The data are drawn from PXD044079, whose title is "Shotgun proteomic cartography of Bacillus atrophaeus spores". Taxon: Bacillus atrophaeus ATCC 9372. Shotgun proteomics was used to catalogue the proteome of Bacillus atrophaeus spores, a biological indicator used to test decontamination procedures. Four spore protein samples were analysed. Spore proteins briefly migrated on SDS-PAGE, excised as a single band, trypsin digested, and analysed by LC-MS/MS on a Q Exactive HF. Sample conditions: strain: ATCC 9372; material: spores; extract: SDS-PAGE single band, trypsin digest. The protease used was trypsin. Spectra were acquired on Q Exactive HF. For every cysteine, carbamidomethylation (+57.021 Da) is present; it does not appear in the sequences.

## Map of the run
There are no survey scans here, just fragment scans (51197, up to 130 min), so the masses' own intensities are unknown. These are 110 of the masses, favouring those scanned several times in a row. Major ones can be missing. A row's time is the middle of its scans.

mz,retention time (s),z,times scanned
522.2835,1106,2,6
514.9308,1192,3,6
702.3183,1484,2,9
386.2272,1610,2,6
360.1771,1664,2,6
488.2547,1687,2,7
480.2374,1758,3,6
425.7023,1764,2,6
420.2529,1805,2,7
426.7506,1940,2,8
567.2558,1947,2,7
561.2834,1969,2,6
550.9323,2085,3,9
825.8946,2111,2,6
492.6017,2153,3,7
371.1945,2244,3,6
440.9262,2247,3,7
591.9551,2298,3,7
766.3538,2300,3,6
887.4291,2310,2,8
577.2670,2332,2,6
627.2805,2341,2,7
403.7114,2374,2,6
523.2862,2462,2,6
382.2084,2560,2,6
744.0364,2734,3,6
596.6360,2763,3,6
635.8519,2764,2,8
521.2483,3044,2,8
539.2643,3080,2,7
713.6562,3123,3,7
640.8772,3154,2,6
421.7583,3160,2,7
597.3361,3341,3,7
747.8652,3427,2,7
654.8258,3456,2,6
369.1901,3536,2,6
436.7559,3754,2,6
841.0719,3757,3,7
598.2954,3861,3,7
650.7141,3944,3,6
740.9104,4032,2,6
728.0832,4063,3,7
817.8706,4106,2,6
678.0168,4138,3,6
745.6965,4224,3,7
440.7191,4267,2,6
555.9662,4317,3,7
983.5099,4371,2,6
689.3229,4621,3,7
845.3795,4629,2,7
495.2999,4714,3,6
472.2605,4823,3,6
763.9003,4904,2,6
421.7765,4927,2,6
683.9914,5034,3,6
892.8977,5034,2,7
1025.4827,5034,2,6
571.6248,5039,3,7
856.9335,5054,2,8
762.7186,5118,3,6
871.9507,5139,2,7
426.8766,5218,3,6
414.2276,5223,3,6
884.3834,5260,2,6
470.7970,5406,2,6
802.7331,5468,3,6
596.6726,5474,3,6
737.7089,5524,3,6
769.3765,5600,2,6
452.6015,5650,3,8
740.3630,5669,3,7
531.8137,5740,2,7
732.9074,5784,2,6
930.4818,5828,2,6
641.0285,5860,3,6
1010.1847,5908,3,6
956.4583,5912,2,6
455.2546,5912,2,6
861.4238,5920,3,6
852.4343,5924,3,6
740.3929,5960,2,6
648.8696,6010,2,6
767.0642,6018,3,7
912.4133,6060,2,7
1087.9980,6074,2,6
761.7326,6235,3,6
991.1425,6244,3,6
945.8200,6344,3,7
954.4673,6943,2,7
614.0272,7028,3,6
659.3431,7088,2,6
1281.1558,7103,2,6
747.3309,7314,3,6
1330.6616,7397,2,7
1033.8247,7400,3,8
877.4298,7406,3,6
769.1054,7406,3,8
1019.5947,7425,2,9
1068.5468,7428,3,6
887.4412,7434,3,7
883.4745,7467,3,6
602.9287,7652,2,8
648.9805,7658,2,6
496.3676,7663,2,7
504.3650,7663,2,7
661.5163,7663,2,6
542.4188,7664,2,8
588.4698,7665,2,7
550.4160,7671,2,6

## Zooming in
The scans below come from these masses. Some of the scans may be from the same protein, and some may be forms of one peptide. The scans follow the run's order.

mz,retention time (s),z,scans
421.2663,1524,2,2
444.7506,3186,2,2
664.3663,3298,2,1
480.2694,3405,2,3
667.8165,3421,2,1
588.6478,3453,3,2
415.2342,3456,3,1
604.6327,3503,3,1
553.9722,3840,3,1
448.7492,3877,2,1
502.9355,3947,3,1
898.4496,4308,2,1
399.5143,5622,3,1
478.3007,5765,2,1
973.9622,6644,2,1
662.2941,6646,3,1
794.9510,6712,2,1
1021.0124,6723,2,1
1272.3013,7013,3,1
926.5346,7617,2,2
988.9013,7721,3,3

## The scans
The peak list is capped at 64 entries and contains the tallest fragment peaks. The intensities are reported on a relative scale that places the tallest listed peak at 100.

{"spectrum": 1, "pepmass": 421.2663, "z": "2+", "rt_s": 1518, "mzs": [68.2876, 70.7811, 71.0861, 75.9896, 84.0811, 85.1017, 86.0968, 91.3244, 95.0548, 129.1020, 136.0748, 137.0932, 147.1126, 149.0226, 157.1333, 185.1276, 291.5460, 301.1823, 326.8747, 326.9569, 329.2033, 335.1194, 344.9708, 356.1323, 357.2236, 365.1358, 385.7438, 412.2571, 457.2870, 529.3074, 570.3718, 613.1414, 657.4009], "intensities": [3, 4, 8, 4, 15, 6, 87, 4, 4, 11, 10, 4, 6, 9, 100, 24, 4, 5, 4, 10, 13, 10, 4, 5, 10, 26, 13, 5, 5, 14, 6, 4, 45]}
Best candidate: ALSIRPGK - 99%
Peak assignments: 157.1333 a2, 86.0968 imm(L/I), 657.4009 y6, 185.1276 b2, 84.0811 imm(K-NH3), 385.7438 y7++, 329.2033 y6++, 129.1020 y1-H2O, 357.2236 int. SIR, 570.3718 y5, 147.1126 y1, 301.1823 y3, 457.2870 y4, 412.2571 precursor-H2O++

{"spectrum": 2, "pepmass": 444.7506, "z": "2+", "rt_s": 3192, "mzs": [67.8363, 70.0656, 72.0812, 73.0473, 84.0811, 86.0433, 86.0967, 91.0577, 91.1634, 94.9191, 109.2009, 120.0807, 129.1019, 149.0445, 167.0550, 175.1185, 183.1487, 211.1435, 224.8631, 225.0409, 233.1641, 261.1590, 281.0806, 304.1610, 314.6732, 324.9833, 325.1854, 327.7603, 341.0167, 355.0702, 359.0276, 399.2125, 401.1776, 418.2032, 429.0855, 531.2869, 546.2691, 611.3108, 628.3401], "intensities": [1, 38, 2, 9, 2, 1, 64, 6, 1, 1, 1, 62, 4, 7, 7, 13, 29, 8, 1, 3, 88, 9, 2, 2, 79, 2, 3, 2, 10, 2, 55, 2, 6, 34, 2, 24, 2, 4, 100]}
Best candidate: FIPINER - 99%
Peak assignments: 628.3401 y5, 233.1641 a2, 314.6732 y5++, 86.0967 imm(L/I), 120.0807 imm(F), 70.0656 imm(P), 418.2032 y3, 183.1487 int. IP-CO, 531.2869 y4, 175.1185 y1, 261.1590 b2, 211.1435 int. IP, 401.1776 y3-NH3, 611.3108 y5-NH3, 325.1854 int. PIN, 304.1610 y2

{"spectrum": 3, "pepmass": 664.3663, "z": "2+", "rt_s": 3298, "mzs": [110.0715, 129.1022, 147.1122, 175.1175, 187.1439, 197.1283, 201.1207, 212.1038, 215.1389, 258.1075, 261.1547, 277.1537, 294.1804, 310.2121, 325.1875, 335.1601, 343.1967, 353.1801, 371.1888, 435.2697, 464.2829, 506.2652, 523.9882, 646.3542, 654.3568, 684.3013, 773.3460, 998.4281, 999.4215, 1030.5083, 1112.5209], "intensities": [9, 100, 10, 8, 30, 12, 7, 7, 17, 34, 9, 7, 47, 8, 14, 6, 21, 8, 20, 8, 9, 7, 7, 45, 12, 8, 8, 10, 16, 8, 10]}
Best candidate: KSSYTLPSGIFK - 90%
Peak assignments: 129.1022 y1-H2O, 294.1804 y2, 147.1122 y1, 464.2829 y4, 277.1537 y2-NH3

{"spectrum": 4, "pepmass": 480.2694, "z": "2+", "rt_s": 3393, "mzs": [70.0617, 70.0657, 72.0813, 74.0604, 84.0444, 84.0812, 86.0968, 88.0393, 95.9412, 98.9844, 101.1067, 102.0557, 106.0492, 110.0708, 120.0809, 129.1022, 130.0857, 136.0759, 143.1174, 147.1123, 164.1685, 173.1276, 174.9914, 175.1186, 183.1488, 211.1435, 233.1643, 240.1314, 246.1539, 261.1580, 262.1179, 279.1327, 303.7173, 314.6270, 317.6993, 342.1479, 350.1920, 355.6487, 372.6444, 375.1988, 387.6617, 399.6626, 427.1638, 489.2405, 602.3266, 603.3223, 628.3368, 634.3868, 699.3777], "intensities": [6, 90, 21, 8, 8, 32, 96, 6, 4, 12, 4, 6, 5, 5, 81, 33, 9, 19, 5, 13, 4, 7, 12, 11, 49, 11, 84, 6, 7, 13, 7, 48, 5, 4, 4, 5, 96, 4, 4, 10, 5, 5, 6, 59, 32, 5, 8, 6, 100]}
Compared with scan 2, this peptide measures about 71.04 Da heavier. The peaks in common include scan 2's b2. Moved by the same mass: that scan's y1 to 246.1539 (y2 here), y2 to 375.1988 (y3 here), y3 to 489.2405 (y4 here), y4 to 602.3266 (y5 here), y5 to 699.3777 (y6 here).
Best candidate: FIPINERA - 99%
Peak assignments: 699.3777 y6, 86.0968 imm(L/I), 350.1920 y6++, 70.0657 imm(P), 233.1643 a2, 120.0809 imm(F), 489.2405 y4, 183.1488 int. IP-CO, 602.3266 y5, 261.1580 b2, 211.1435 int. IP, 375.1988 y3, 84.0444 imm(E-H2O), 246.1539 y2, 102.0557 imm(E)

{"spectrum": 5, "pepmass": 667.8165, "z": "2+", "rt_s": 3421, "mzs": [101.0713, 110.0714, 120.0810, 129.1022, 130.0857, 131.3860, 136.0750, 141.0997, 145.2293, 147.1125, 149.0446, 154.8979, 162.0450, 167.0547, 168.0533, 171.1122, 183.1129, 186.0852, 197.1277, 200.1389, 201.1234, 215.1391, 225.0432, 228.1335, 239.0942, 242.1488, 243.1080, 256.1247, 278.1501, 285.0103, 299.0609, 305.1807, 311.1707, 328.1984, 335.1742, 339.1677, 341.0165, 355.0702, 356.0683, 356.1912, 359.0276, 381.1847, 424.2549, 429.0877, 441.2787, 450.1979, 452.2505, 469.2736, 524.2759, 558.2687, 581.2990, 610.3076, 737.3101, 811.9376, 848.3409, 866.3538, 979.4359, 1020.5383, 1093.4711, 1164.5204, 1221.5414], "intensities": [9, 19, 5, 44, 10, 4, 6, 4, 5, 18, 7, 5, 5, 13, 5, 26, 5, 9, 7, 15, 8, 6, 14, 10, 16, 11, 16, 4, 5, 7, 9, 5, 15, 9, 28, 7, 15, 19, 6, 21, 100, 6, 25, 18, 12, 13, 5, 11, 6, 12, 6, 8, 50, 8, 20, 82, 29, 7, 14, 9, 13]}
Best candidate: LGANIEATDDGMK - 99%
Peak assignments: 866.3538 y8, 737.3101 y7, 129.1022 y1-H2O, 979.4359 y9, 335.1742 y3, 171.1122 b2, 356.1912 b4, 848.3409 y8-H2O, 147.1125 y1, 243.1080 int. GAN, 200.1389 int. NI-CO, 1093.4711 y10, 450.1979 y4, 1221.5414 y12, 441.2787 a5, 469.2736 b5, 242.1488 b3, 130.0857 y1-NH3, 228.1335 int. NI, 186.0852 int. AN, 328.1984 a4, 1164.5204 y11, 339.1677 b4-NH3, 581.2990 b6-NH3, 278.1501 y2, 452.2505 b5-NH3

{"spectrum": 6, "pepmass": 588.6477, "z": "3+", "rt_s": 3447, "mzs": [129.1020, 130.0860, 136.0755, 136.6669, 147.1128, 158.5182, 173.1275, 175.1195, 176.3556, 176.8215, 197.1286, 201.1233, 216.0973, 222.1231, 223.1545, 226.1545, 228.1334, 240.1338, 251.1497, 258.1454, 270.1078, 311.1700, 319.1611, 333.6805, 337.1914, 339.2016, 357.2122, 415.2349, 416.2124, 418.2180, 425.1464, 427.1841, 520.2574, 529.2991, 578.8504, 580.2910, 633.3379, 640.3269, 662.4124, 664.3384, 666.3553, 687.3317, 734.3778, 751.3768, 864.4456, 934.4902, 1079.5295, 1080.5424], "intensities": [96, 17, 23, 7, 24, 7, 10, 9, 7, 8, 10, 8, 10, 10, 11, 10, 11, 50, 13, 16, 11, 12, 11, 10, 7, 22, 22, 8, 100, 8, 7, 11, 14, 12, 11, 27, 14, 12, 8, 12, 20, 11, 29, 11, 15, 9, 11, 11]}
Best candidate: EKVQSLNGEIHIPGDK - 99%
Peak assignments: 416.2124 y4, 129.1020 y1-H2O, 240.1338 b2-H2O, 147.1128 y1, 339.2016 b3-H2O, 357.2122 b3, 666.3553 y6, 130.0860 y1-NH3, 258.1454 b2, 251.1497 int. IH, 529.2991 y5, 640.3269 y12++, 1080.5424 y10 isotope, 319.1611 y3, 1079.5295 y10, 228.1334 int. VQ, 223.1545 int. IH-CO, 270.1078 int. PGD, 173.1275 int. SL-CO, 333.6805 y6++, 216.0973 int. QS, 201.1233 int. SL

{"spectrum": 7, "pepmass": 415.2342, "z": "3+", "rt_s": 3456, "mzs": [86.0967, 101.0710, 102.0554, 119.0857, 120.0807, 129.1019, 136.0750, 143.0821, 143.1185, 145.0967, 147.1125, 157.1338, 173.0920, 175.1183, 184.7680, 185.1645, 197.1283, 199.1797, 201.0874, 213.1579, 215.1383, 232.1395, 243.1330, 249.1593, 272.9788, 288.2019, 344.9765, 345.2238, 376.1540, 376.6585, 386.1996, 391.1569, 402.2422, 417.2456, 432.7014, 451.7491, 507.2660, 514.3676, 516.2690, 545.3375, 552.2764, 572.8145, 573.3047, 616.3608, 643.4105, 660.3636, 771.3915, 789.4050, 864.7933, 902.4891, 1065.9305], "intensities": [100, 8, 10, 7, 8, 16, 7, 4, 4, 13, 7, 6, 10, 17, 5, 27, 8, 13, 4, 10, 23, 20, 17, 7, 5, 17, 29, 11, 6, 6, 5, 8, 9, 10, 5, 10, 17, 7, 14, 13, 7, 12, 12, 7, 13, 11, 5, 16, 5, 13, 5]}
Best candidate: VLELEDKELR - 99%
Peak assignments: 86.0967 imm(L/I), 185.1645 a2, 215.1383 int. LE-CO, 175.1183 y1, 507.2660 y8-H2O++, 243.1330 int. LE, 288.2019 y2, 789.4050 y6, 516.2690 y8++, 902.4891 y7, 545.3375 y4, 572.8145 y9++, 660.3636 y5, 102.0554 imm(E), 213.1579 b2, 417.2456 y3, 451.7491 y7++, 386.1996 y6-H2O++, 771.3915 y6-H2O

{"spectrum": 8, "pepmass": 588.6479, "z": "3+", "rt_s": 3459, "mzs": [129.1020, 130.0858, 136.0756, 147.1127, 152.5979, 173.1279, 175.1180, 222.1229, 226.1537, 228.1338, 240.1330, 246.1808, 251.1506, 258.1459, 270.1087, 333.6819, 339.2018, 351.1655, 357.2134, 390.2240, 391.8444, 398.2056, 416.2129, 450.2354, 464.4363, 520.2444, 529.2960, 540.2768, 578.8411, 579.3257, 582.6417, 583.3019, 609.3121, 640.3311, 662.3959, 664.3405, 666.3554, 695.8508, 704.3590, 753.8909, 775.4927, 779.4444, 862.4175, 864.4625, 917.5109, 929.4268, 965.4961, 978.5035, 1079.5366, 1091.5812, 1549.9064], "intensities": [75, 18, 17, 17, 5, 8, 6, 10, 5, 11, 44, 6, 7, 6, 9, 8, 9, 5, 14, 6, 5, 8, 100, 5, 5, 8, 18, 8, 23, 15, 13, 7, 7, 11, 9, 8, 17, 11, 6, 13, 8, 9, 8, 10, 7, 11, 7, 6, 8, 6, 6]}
Same precursor as scan 6 and at about the same time. Shared peaks include scan 6's b3, y1, y4, y5, y6, y6++, y10 and y12++.
Best candidate: EKVQSLNGEIHIPGDK - 99%
Peak assignments: 416.2129 y4, 129.1020 y1-H2O, 240.1330 b2-H2O, 529.2960 y5, 130.0858 y1-NH3, 147.1127 y1, 666.3554 y6, 357.2134 b3, 582.6417 precursor-H2O+++, 753.8909 y14++, 228.1338 int. VQ, 695.8508 y13-NH3++, 640.3311 y12++, 339.2018 b3-H2O, 779.4444 y7, 270.1087 int. PGD, 540.2768 y10++, 1079.5366 y10, 333.6819 y6++, 398.2056 y4-H2O, 609.3121 b11-H2O++, 251.1506 int. IH, 965.4961 y9, 704.3590 y13++, 390.2240 y7++, 258.1459 b2

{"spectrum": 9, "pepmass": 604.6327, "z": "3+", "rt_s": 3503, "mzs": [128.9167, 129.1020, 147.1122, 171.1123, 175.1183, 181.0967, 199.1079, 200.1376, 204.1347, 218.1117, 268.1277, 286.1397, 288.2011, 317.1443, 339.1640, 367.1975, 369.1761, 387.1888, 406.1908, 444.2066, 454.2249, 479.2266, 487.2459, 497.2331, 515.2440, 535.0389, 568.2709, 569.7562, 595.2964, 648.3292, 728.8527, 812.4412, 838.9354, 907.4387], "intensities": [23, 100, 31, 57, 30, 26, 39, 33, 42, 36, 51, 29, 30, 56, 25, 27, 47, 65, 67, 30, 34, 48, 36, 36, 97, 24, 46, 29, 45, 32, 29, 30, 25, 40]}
Compared with scan 5, the neutral mass is about 477.26 Da heavier. Shared peaks include scan 5's b2 and y1. Moved by the same mass: that scan's y3 to 812.4412 (y7 here).
Best candidate: LGANIEATDDGM[+15.9949]KIYGK - 90%
Peak assignments: 129.1020 y1-H2O, 171.1123 b2, 204.1347 y2, 147.1122 y1, 812.4412 y7, 728.8527 y13++, 367.1975 y3, 339.1640 b4-NH3

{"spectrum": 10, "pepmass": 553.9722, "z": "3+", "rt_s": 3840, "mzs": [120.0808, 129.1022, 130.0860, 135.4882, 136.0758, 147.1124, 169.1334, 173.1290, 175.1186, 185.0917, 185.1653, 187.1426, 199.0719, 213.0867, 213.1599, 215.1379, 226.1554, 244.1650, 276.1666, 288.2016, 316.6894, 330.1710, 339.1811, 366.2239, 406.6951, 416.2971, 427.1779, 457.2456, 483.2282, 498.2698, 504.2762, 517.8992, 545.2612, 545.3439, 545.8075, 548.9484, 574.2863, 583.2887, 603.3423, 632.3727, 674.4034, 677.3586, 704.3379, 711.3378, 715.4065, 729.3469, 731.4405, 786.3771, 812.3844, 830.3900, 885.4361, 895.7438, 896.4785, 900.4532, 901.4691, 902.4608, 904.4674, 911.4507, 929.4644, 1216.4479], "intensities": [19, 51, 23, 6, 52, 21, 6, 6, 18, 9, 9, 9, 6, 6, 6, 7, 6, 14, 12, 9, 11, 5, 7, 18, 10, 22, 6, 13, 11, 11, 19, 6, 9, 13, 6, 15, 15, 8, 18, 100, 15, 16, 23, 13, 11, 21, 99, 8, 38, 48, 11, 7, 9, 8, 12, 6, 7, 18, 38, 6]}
Best candidate: ETNRIDTVVSELRK - 99%
Peak assignments: 632.3727 y5, 731.4405 y6, 129.1022 y1-H2O, 830.3900 b7, 812.3844 b7-H2O, 929.4644 b8, 130.0860 y1-NH3, 416.2971 y3, 147.1124 y1, 729.3469 b6, 911.4507 b8-H2O, 366.2239 y6++, 545.3439 y4, 711.3378 b6-H2O, 901.4691 a8, 483.2282 b4-H2O, 316.6894 y5++, 715.4065 y12++, 406.6951 b7-H2O++, 213.0867 b2-H2O

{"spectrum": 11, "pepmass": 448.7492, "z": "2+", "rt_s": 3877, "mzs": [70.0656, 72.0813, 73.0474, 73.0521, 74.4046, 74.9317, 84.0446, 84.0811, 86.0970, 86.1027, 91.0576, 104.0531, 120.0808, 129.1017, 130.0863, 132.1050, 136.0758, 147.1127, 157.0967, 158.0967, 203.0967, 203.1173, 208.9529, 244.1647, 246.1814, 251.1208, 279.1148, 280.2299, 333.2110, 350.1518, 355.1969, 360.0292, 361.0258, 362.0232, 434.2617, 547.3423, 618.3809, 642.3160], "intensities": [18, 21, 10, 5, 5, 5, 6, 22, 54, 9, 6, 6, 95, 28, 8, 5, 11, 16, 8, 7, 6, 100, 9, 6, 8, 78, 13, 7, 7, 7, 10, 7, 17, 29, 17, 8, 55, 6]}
Best candidate: FMAITSVK - 99%
Peak assignments: 120.0808 imm(F), 251.1208 a2, 618.3809 y6, 86.0970 imm(L/I), 129.1017 y1-H2O, 84.0811 imm(K-NH3), 72.0813 imm(V), 434.2617 y4, 147.1127 y1, 279.1148 b2, 547.3423 y5, 246.1814 y2, 130.0863 y1-NH3, 350.1518 b3, 333.2110 y3, 104.0531 imm(M)

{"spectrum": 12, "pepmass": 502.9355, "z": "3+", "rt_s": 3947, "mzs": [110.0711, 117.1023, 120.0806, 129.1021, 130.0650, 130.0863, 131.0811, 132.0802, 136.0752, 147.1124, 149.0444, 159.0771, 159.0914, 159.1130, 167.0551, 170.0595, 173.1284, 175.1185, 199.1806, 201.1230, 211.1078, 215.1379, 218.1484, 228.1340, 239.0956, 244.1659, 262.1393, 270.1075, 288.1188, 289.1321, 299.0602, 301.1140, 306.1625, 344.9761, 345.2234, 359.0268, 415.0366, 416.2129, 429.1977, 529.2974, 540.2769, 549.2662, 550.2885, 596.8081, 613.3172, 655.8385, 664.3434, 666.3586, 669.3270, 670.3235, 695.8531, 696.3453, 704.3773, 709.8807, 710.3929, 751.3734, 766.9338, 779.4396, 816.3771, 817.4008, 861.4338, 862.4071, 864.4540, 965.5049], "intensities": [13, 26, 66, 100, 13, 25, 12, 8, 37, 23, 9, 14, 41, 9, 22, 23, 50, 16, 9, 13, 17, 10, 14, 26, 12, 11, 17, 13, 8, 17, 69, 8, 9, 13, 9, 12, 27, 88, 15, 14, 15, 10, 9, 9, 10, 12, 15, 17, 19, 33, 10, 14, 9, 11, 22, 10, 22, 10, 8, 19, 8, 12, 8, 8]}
Against scan 6, the neutral mass is about 257.14 Da lighter. Shared peaks include that scan's y1, y4, y5 and y6.
Best candidate: VQSLNGEIHIPGDK - 99%
Peak assignments: 129.1021 y1-H2O, 416.2129 y4, 228.1340 b2, 130.0863 y1-NH3, 147.1124 y1, 211.1078 b2-NH3, 262.1393 y2, 666.3586 y6, 540.2769 y10++, 529.2974 y5, 110.0711 imm(H), 270.1075 int. PGD, 695.8531 y13-NH3++, 779.4396 y7, 965.5049 y9, 301.1140 int. NGE

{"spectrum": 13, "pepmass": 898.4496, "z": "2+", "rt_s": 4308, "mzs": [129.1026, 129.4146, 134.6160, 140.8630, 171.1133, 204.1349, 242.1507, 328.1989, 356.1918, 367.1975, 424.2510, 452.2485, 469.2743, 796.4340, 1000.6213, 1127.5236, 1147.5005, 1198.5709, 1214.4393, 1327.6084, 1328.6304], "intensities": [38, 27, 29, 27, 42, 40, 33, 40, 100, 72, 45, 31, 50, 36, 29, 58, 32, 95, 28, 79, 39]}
Against scan 9, this peptide measures about 15.99 Da lighter. Recurring here: scan 9's b2, y2 and y3. Moved by the same mass: scan 9's y7 to 796.4340.
Best candidate: LGANIEATDDGMKIYGK - 99%
Peak assignments: 356.1918 b4, 1198.5709 y11, 1327.6084 y12, 367.1975 y3, 1127.5236 y10, 469.2743 b5, 171.1133 b2, 204.1349 y2, 328.1989 a4, 129.1026 y1-H2O, 796.4340 y7, 242.1507 b3, 452.2485 b5-NH3

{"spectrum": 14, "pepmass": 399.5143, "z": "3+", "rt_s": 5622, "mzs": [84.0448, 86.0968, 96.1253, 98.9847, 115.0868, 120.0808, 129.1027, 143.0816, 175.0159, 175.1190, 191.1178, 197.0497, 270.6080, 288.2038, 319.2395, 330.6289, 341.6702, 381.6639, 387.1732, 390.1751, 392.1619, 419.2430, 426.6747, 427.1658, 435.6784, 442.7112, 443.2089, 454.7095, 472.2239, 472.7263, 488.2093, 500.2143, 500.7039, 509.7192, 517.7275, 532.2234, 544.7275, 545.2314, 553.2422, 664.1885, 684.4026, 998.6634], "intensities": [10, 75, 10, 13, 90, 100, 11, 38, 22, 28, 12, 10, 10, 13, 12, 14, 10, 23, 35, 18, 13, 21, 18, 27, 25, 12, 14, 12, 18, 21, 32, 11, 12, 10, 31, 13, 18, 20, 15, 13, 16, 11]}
Best candidate: no peptide assigned

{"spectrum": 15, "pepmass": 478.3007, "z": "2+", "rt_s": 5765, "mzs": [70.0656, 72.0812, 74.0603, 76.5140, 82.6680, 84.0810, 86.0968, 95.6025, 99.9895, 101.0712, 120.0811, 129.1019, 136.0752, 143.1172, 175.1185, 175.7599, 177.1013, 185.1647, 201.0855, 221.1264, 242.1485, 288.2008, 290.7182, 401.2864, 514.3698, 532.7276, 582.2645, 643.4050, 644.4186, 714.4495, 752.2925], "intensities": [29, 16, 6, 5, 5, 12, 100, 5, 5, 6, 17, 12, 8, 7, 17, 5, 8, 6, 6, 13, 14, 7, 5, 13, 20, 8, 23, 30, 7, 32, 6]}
Best candidate: AGLAEILIR - 99%
Peak assignments: 86.0968 imm(L/I), 714.4495 y6, 514.3698 y4, 175.1185 y1, 242.1485 b3, 401.2864 y3, 288.2008 y2, 101.0712 a2, 201.0855 int. AE

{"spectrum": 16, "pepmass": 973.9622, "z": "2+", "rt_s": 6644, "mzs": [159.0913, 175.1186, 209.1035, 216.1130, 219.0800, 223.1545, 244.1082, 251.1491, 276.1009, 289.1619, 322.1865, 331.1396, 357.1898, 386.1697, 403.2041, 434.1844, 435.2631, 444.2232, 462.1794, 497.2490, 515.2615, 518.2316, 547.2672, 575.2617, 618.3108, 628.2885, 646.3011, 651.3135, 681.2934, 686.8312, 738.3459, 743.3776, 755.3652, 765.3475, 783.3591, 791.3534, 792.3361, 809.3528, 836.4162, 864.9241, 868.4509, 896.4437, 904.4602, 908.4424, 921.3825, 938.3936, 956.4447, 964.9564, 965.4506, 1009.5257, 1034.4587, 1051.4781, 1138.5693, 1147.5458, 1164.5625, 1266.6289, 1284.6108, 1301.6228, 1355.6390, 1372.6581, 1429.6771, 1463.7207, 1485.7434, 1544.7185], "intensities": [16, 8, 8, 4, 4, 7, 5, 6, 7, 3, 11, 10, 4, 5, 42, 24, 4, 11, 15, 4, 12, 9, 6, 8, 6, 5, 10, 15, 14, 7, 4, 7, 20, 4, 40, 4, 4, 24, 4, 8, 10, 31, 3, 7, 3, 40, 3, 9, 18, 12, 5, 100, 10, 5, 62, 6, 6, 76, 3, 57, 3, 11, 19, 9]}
Best candidate: MSGWLAHILEQYDNNR - 99%
Peak assignments: 1051.4781 y8, 1301.6228 y10, 1164.5625 y9, 1372.6581 y11, 403.2041 y3, 938.3936 y7, 783.3591 b7, 896.4437 b8, 809.3528 y6, 434.1844 a4, 755.3652 a7, 1485.7434 y12, 965.4506 precursor-NH3++, 159.0913 imm(W), 462.1794 b4, 651.3135 y10++, 681.2934 y5, 1009.5257 b9, 322.1865 int. LAH, 444.2232 int. SGWL, 868.4509 a8, 646.3011 b6, 331.1396 int. SGW, 1138.5693 b10, 518.2316 y4, 1544.7185 b13, 964.9564 precursor-H2O++, 175.1186 y1, 575.2617 b5, 864.9241 y14++, 209.1035 int. AH, 686.8312 y11++, 223.1545 int. HI-CO, 908.4424 y15++, 276.1009 b3, 743.3776 y12++, 547.2672 a5, 251.1491 int. HI, 1266.6289 b11, 244.1082 int. GW, 1034.4587 y8-NH3, 1147.5458 y9-NH3, 628.2885 b6-H2O, 765.3475 b7-H2O, 836.4162 y13++, 216.1130 int. GW-CO, 357.1898 int. GWL, 219.0800 b2, 1355.6390 y11-NH3, 289.1619 y2

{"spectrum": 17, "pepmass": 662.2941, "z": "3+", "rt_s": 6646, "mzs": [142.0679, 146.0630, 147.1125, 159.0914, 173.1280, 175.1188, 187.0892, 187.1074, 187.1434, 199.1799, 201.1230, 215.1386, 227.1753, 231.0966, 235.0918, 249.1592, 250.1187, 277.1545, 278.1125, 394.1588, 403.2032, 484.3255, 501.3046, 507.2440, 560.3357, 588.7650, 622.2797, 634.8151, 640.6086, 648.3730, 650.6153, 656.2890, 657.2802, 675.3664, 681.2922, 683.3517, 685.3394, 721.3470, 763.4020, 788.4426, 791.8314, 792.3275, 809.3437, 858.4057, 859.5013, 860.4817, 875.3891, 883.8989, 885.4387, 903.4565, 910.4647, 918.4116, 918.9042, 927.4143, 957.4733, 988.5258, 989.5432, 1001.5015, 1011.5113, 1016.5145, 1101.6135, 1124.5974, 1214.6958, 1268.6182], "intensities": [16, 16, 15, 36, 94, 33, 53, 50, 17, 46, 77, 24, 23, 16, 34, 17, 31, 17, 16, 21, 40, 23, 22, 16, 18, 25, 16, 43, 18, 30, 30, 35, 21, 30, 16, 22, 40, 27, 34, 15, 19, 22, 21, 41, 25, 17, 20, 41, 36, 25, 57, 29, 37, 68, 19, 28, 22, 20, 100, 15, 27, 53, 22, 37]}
Best candidate: MSGWLAHILEQYDNNR + a calcium ion in place of two protons (+37.947 Da) (site open) - 40%
Peak assignments: 927.4143 y15++, 883.8989 y14++, 403.2032 y3, 918.9042 y15-NH3++, 159.0914 imm(W), 656.2890 precursor-H2O+++, 175.1188 y1, 918.4116 y15-H2O++, 588.7650 b10++, 792.3275 y6-NH3, 809.3437 y6, 875.3891 y14-NH3++, 791.8314 b13++, 681.2922 y5

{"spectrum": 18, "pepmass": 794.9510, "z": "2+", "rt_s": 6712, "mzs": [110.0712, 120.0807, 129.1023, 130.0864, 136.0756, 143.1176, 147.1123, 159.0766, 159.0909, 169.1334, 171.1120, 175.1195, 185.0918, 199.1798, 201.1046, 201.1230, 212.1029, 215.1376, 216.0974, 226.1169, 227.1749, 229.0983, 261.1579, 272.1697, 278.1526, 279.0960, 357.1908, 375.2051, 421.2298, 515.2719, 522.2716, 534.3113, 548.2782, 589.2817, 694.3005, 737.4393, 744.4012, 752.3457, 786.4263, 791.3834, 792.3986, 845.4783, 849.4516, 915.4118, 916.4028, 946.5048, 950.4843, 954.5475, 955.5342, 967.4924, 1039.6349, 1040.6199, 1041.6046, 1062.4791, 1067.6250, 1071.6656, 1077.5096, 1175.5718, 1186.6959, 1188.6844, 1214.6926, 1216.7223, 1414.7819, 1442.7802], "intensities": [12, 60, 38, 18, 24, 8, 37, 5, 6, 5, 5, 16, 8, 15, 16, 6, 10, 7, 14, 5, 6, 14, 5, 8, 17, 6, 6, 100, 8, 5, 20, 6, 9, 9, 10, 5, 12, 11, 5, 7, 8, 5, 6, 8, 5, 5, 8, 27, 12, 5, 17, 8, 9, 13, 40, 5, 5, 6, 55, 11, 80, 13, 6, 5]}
Best candidate: DYLRPVPLLFPMK - 99%
Peak assignments: 375.2051 y3, 1214.6926 b10, 120.0807 imm(F), 1186.6959 a10, 1067.6250 b9, 129.1023 y1-H2O, 147.1123 y1, 954.5475 b8, 136.0756 imm(Y), 522.2716 y4, 130.0864 y1-NH3, 278.1526 y2, 201.1046 int. PM-CO, 199.1798 int. LL-CO, 229.0983 int. PM, 744.4012 b6, 1041.6046 y9, 548.2782 b4, 421.2298 b7++, 279.0960 b2, 534.3113 b9++, 227.1749 int. LL, 1414.7819 a12, 261.1579 int. LF, 737.4393 y12++, 786.4263 precursor-NH3++, 1442.7802 b12

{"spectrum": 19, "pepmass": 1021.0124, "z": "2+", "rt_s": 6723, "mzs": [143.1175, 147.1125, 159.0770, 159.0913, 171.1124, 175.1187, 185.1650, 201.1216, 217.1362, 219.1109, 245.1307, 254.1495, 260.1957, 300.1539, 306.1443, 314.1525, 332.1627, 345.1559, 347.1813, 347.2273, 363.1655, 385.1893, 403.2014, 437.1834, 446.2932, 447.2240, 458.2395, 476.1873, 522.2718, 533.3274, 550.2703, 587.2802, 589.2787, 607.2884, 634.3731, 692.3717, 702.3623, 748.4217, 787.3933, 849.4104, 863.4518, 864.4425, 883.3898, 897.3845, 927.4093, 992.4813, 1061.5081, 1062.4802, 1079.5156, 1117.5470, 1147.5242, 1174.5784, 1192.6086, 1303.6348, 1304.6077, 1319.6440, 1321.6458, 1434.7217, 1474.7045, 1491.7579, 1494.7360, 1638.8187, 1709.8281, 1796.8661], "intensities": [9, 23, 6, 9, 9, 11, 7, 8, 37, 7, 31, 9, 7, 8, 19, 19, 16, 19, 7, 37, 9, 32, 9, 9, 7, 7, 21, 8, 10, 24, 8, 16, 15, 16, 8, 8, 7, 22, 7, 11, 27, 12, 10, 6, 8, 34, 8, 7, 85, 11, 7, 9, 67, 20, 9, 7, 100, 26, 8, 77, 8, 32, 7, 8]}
Best candidate: MLSAFGIELSEDNTSVSIK - 99%
Peak assignments: 1321.6458 y12, 1079.5156 y10, 1491.7579 y14, 1192.6086 y11, 217.1362 a2, 347.2273 y3, 992.4813 y9, 385.1893 b4-H2O, 1638.8187 y15, 245.1307 b2, 863.4518 y8, 1434.7217 y13, 533.3274 y5, 147.1125 y1, 748.4217 y7, 1303.6348 y12-H2O, 306.1443 int. SAF, 314.1525 b3-H2O, 607.2884 b6, 332.1627 b3, 589.2787 b6-H2O, 849.4104 b8, 522.2718 a5, 363.1655 int. SAFG, 171.1124 int. GI, 403.2014 b4, 143.1175 int. GI-CO, 1304.6077 y12-NH3, 1174.5784 y11-H2O, 1474.7045 y14-NH3, 550.2703 b5, 1061.5081 y10-H2O, 634.3731 y6, 1796.8661 y17, 201.1216 int. LS, 300.1539 int. GIE, 446.2932 y4, 702.3623 b7-H2O, 1062.4802 y10-NH3, 1709.8281 y16, 260.1957 y2, 447.2240 int. FGIE, 219.1109 int. AF, 159.0770 int. SA

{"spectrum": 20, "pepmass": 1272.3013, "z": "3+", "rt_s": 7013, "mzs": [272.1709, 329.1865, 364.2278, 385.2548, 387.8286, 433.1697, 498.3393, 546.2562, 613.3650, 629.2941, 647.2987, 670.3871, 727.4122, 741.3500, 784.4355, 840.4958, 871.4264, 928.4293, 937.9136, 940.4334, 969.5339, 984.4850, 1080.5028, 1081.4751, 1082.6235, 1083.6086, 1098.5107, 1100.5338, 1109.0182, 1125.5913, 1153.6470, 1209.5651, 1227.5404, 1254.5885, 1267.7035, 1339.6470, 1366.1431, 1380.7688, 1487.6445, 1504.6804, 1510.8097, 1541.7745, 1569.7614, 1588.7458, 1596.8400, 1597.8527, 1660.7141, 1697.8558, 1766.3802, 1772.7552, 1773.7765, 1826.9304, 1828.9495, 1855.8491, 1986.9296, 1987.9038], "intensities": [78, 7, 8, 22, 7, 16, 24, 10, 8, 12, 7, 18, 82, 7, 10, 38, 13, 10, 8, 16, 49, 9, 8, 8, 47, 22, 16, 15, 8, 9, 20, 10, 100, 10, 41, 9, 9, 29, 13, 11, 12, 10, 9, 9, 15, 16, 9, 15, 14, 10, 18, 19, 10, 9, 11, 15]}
Best candidate: LHITESSGDSAEPYGDLTIETSELNALEIGGDIIPR picked at isotope +2 - 99%
Peak assignments: 1227.5404 b12, 727.4122 y7, 272.1709 y2, 969.5339 y9, 1082.6235 y10, 1267.7035 y12, 840.4958 y8, 1380.7688 y13, 498.3393 y4, 385.2548 y3, 1153.6470 y11, 1826.9304 y17, 670.3871 y6, 1597.8527 y15 isotope, 940.4334 b9, 433.1697 int. PYGD, 1098.5107 b11, 1596.8400 y15, 1487.6445 b14, 1986.9296 b19, 546.2562 int. PYGDL, 928.4293 b18-H2O++, 1855.8491 b18-H2O, 1366.1431 b26++, 613.3650 y5, 1109.0182 b21++, 1080.5028 b11-H2O, 364.2278 b3, 647.2987 int. PYGDLT

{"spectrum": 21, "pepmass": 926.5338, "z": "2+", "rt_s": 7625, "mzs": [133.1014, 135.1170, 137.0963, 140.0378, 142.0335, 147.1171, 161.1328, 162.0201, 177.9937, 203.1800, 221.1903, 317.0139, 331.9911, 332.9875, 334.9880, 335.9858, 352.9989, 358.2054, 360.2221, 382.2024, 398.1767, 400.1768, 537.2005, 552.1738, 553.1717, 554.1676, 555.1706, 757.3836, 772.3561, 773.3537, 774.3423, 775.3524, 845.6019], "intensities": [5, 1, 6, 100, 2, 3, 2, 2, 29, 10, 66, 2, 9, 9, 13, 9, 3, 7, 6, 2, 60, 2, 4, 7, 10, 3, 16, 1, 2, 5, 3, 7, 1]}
Best candidate: unassigned

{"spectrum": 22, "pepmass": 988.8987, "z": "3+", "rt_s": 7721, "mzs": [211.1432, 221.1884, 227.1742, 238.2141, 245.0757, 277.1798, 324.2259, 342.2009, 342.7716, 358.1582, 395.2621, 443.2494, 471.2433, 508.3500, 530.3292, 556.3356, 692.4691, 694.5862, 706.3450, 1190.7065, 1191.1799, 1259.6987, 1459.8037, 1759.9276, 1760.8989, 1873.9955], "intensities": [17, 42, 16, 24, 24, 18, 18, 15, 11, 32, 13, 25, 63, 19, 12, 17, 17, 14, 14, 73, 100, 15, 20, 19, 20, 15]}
Best candidate: LIDEIPIIALLATQ[+0.9840]AEGTTIIKDAAELK - 75%
Peak assignments: 1191.1799 y23++, 471.2433 b4, 358.1582 int. IDE, 443.2494 y4-NH3, 245.0757 int. DE, 1459.8037 y14, 1760.8989 y17, 508.3500 int. PIIAL, 324.2259 int. IPI, 211.1432 int. IP, 227.1742 b2, 1259.6987 y12, 342.2009 b3, 1873.9955 y18, 395.2621 int. PIIA

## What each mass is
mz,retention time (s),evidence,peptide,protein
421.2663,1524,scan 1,ALSIRPGK,atpB
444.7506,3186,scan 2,FIPINER,Citrate synthase (A0ABM5LZZ4)
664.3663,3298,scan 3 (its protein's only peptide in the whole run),KSSYTLPSGIFK,N-acetylmuramoyl-L-alanine amidase (A0ABM5LXR1) (rests on one peptide)
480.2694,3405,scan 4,FIPINERA,Citrate synthase (A0ABM5LZZ4)
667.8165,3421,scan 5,LGANIEATDDGMK,aroA
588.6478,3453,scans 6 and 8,EKVQSLNGEIHIPGDK,aroA
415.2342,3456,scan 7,VLELEDKELR,ABC transporter ATP-binding protein (A0ABM5M2Y9)
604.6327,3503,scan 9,LGANIEATDDGM[+15.9949]KIYGK,aroA
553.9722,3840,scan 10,ETNRIDTVVSELRK,aroA
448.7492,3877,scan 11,FMAITSVK,Sodium/proline symporter (A0ABN3ZG31)
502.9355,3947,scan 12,VQSLNGEIHIPGDK,aroA
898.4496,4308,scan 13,LGANIEATDDGMKIYGK,aroA
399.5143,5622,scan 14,unknown,-
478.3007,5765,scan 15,AGLAEILIR,ABC transporter ATP-binding protein (A0ABM5M2Y9)
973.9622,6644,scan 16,MSGWLAHILEQYDNNR,Citrate synthase (A0ABM5LZZ4)
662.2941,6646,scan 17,MSGWLAHILEQYDNNR with a calcium ion in place of two protons (+37.947 Da); the site is not settled (only a guess),"Citrate synthase (A0ABM5LZZ4), if the peptide is right"
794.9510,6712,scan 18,DYLRPVPLLFPMK,atpB
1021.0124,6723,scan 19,MLSAFGIELSEDNTSVSIK,aroA
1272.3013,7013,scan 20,LHITESSGDSAEPYGDLTIETSELNALEIGGDIIPR picked at isotope +2,aroA
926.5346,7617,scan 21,unknown,-
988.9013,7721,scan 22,LIDEIPIIALLATQ[+0.9840]AEGTTIIKDAAELK (uncertain),"aroA, if the peptide is right"

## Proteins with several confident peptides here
- Scans 1 and 18: 2 peptides of ATP synthase subunit a (atpB, A0ABN3ZEI7). These scans cover residues 40-47 and 143-155 of its 244 residues.
- Scans 2, 4 and 16: 3 peptides of Citrate synthase (BATR1942_12355, A0ABM5LZZ4). These scans cover residues 334-349 and 365-372 of its 372 residues. Scan 17 may belong here too.
- Scans 5, 6, 8, 9, 10, 12, 13, 19 and 20: 7 peptides of 3-phosphoshikimate 1-carboxyvinyltransferase (aroA, A0ABM5LY41). These scans cover residues 4-19, 197-215, 274-309 and 340-370 of its 428 residues. Scan 22 may belong here too.
- Scans 7 and 15: 2 peptides of ABC transporter ATP-binding protein (BATR1942_18250, A0ABM5M2Y9). These scans cover residues 169-177 and 227-236 of its 541 residues.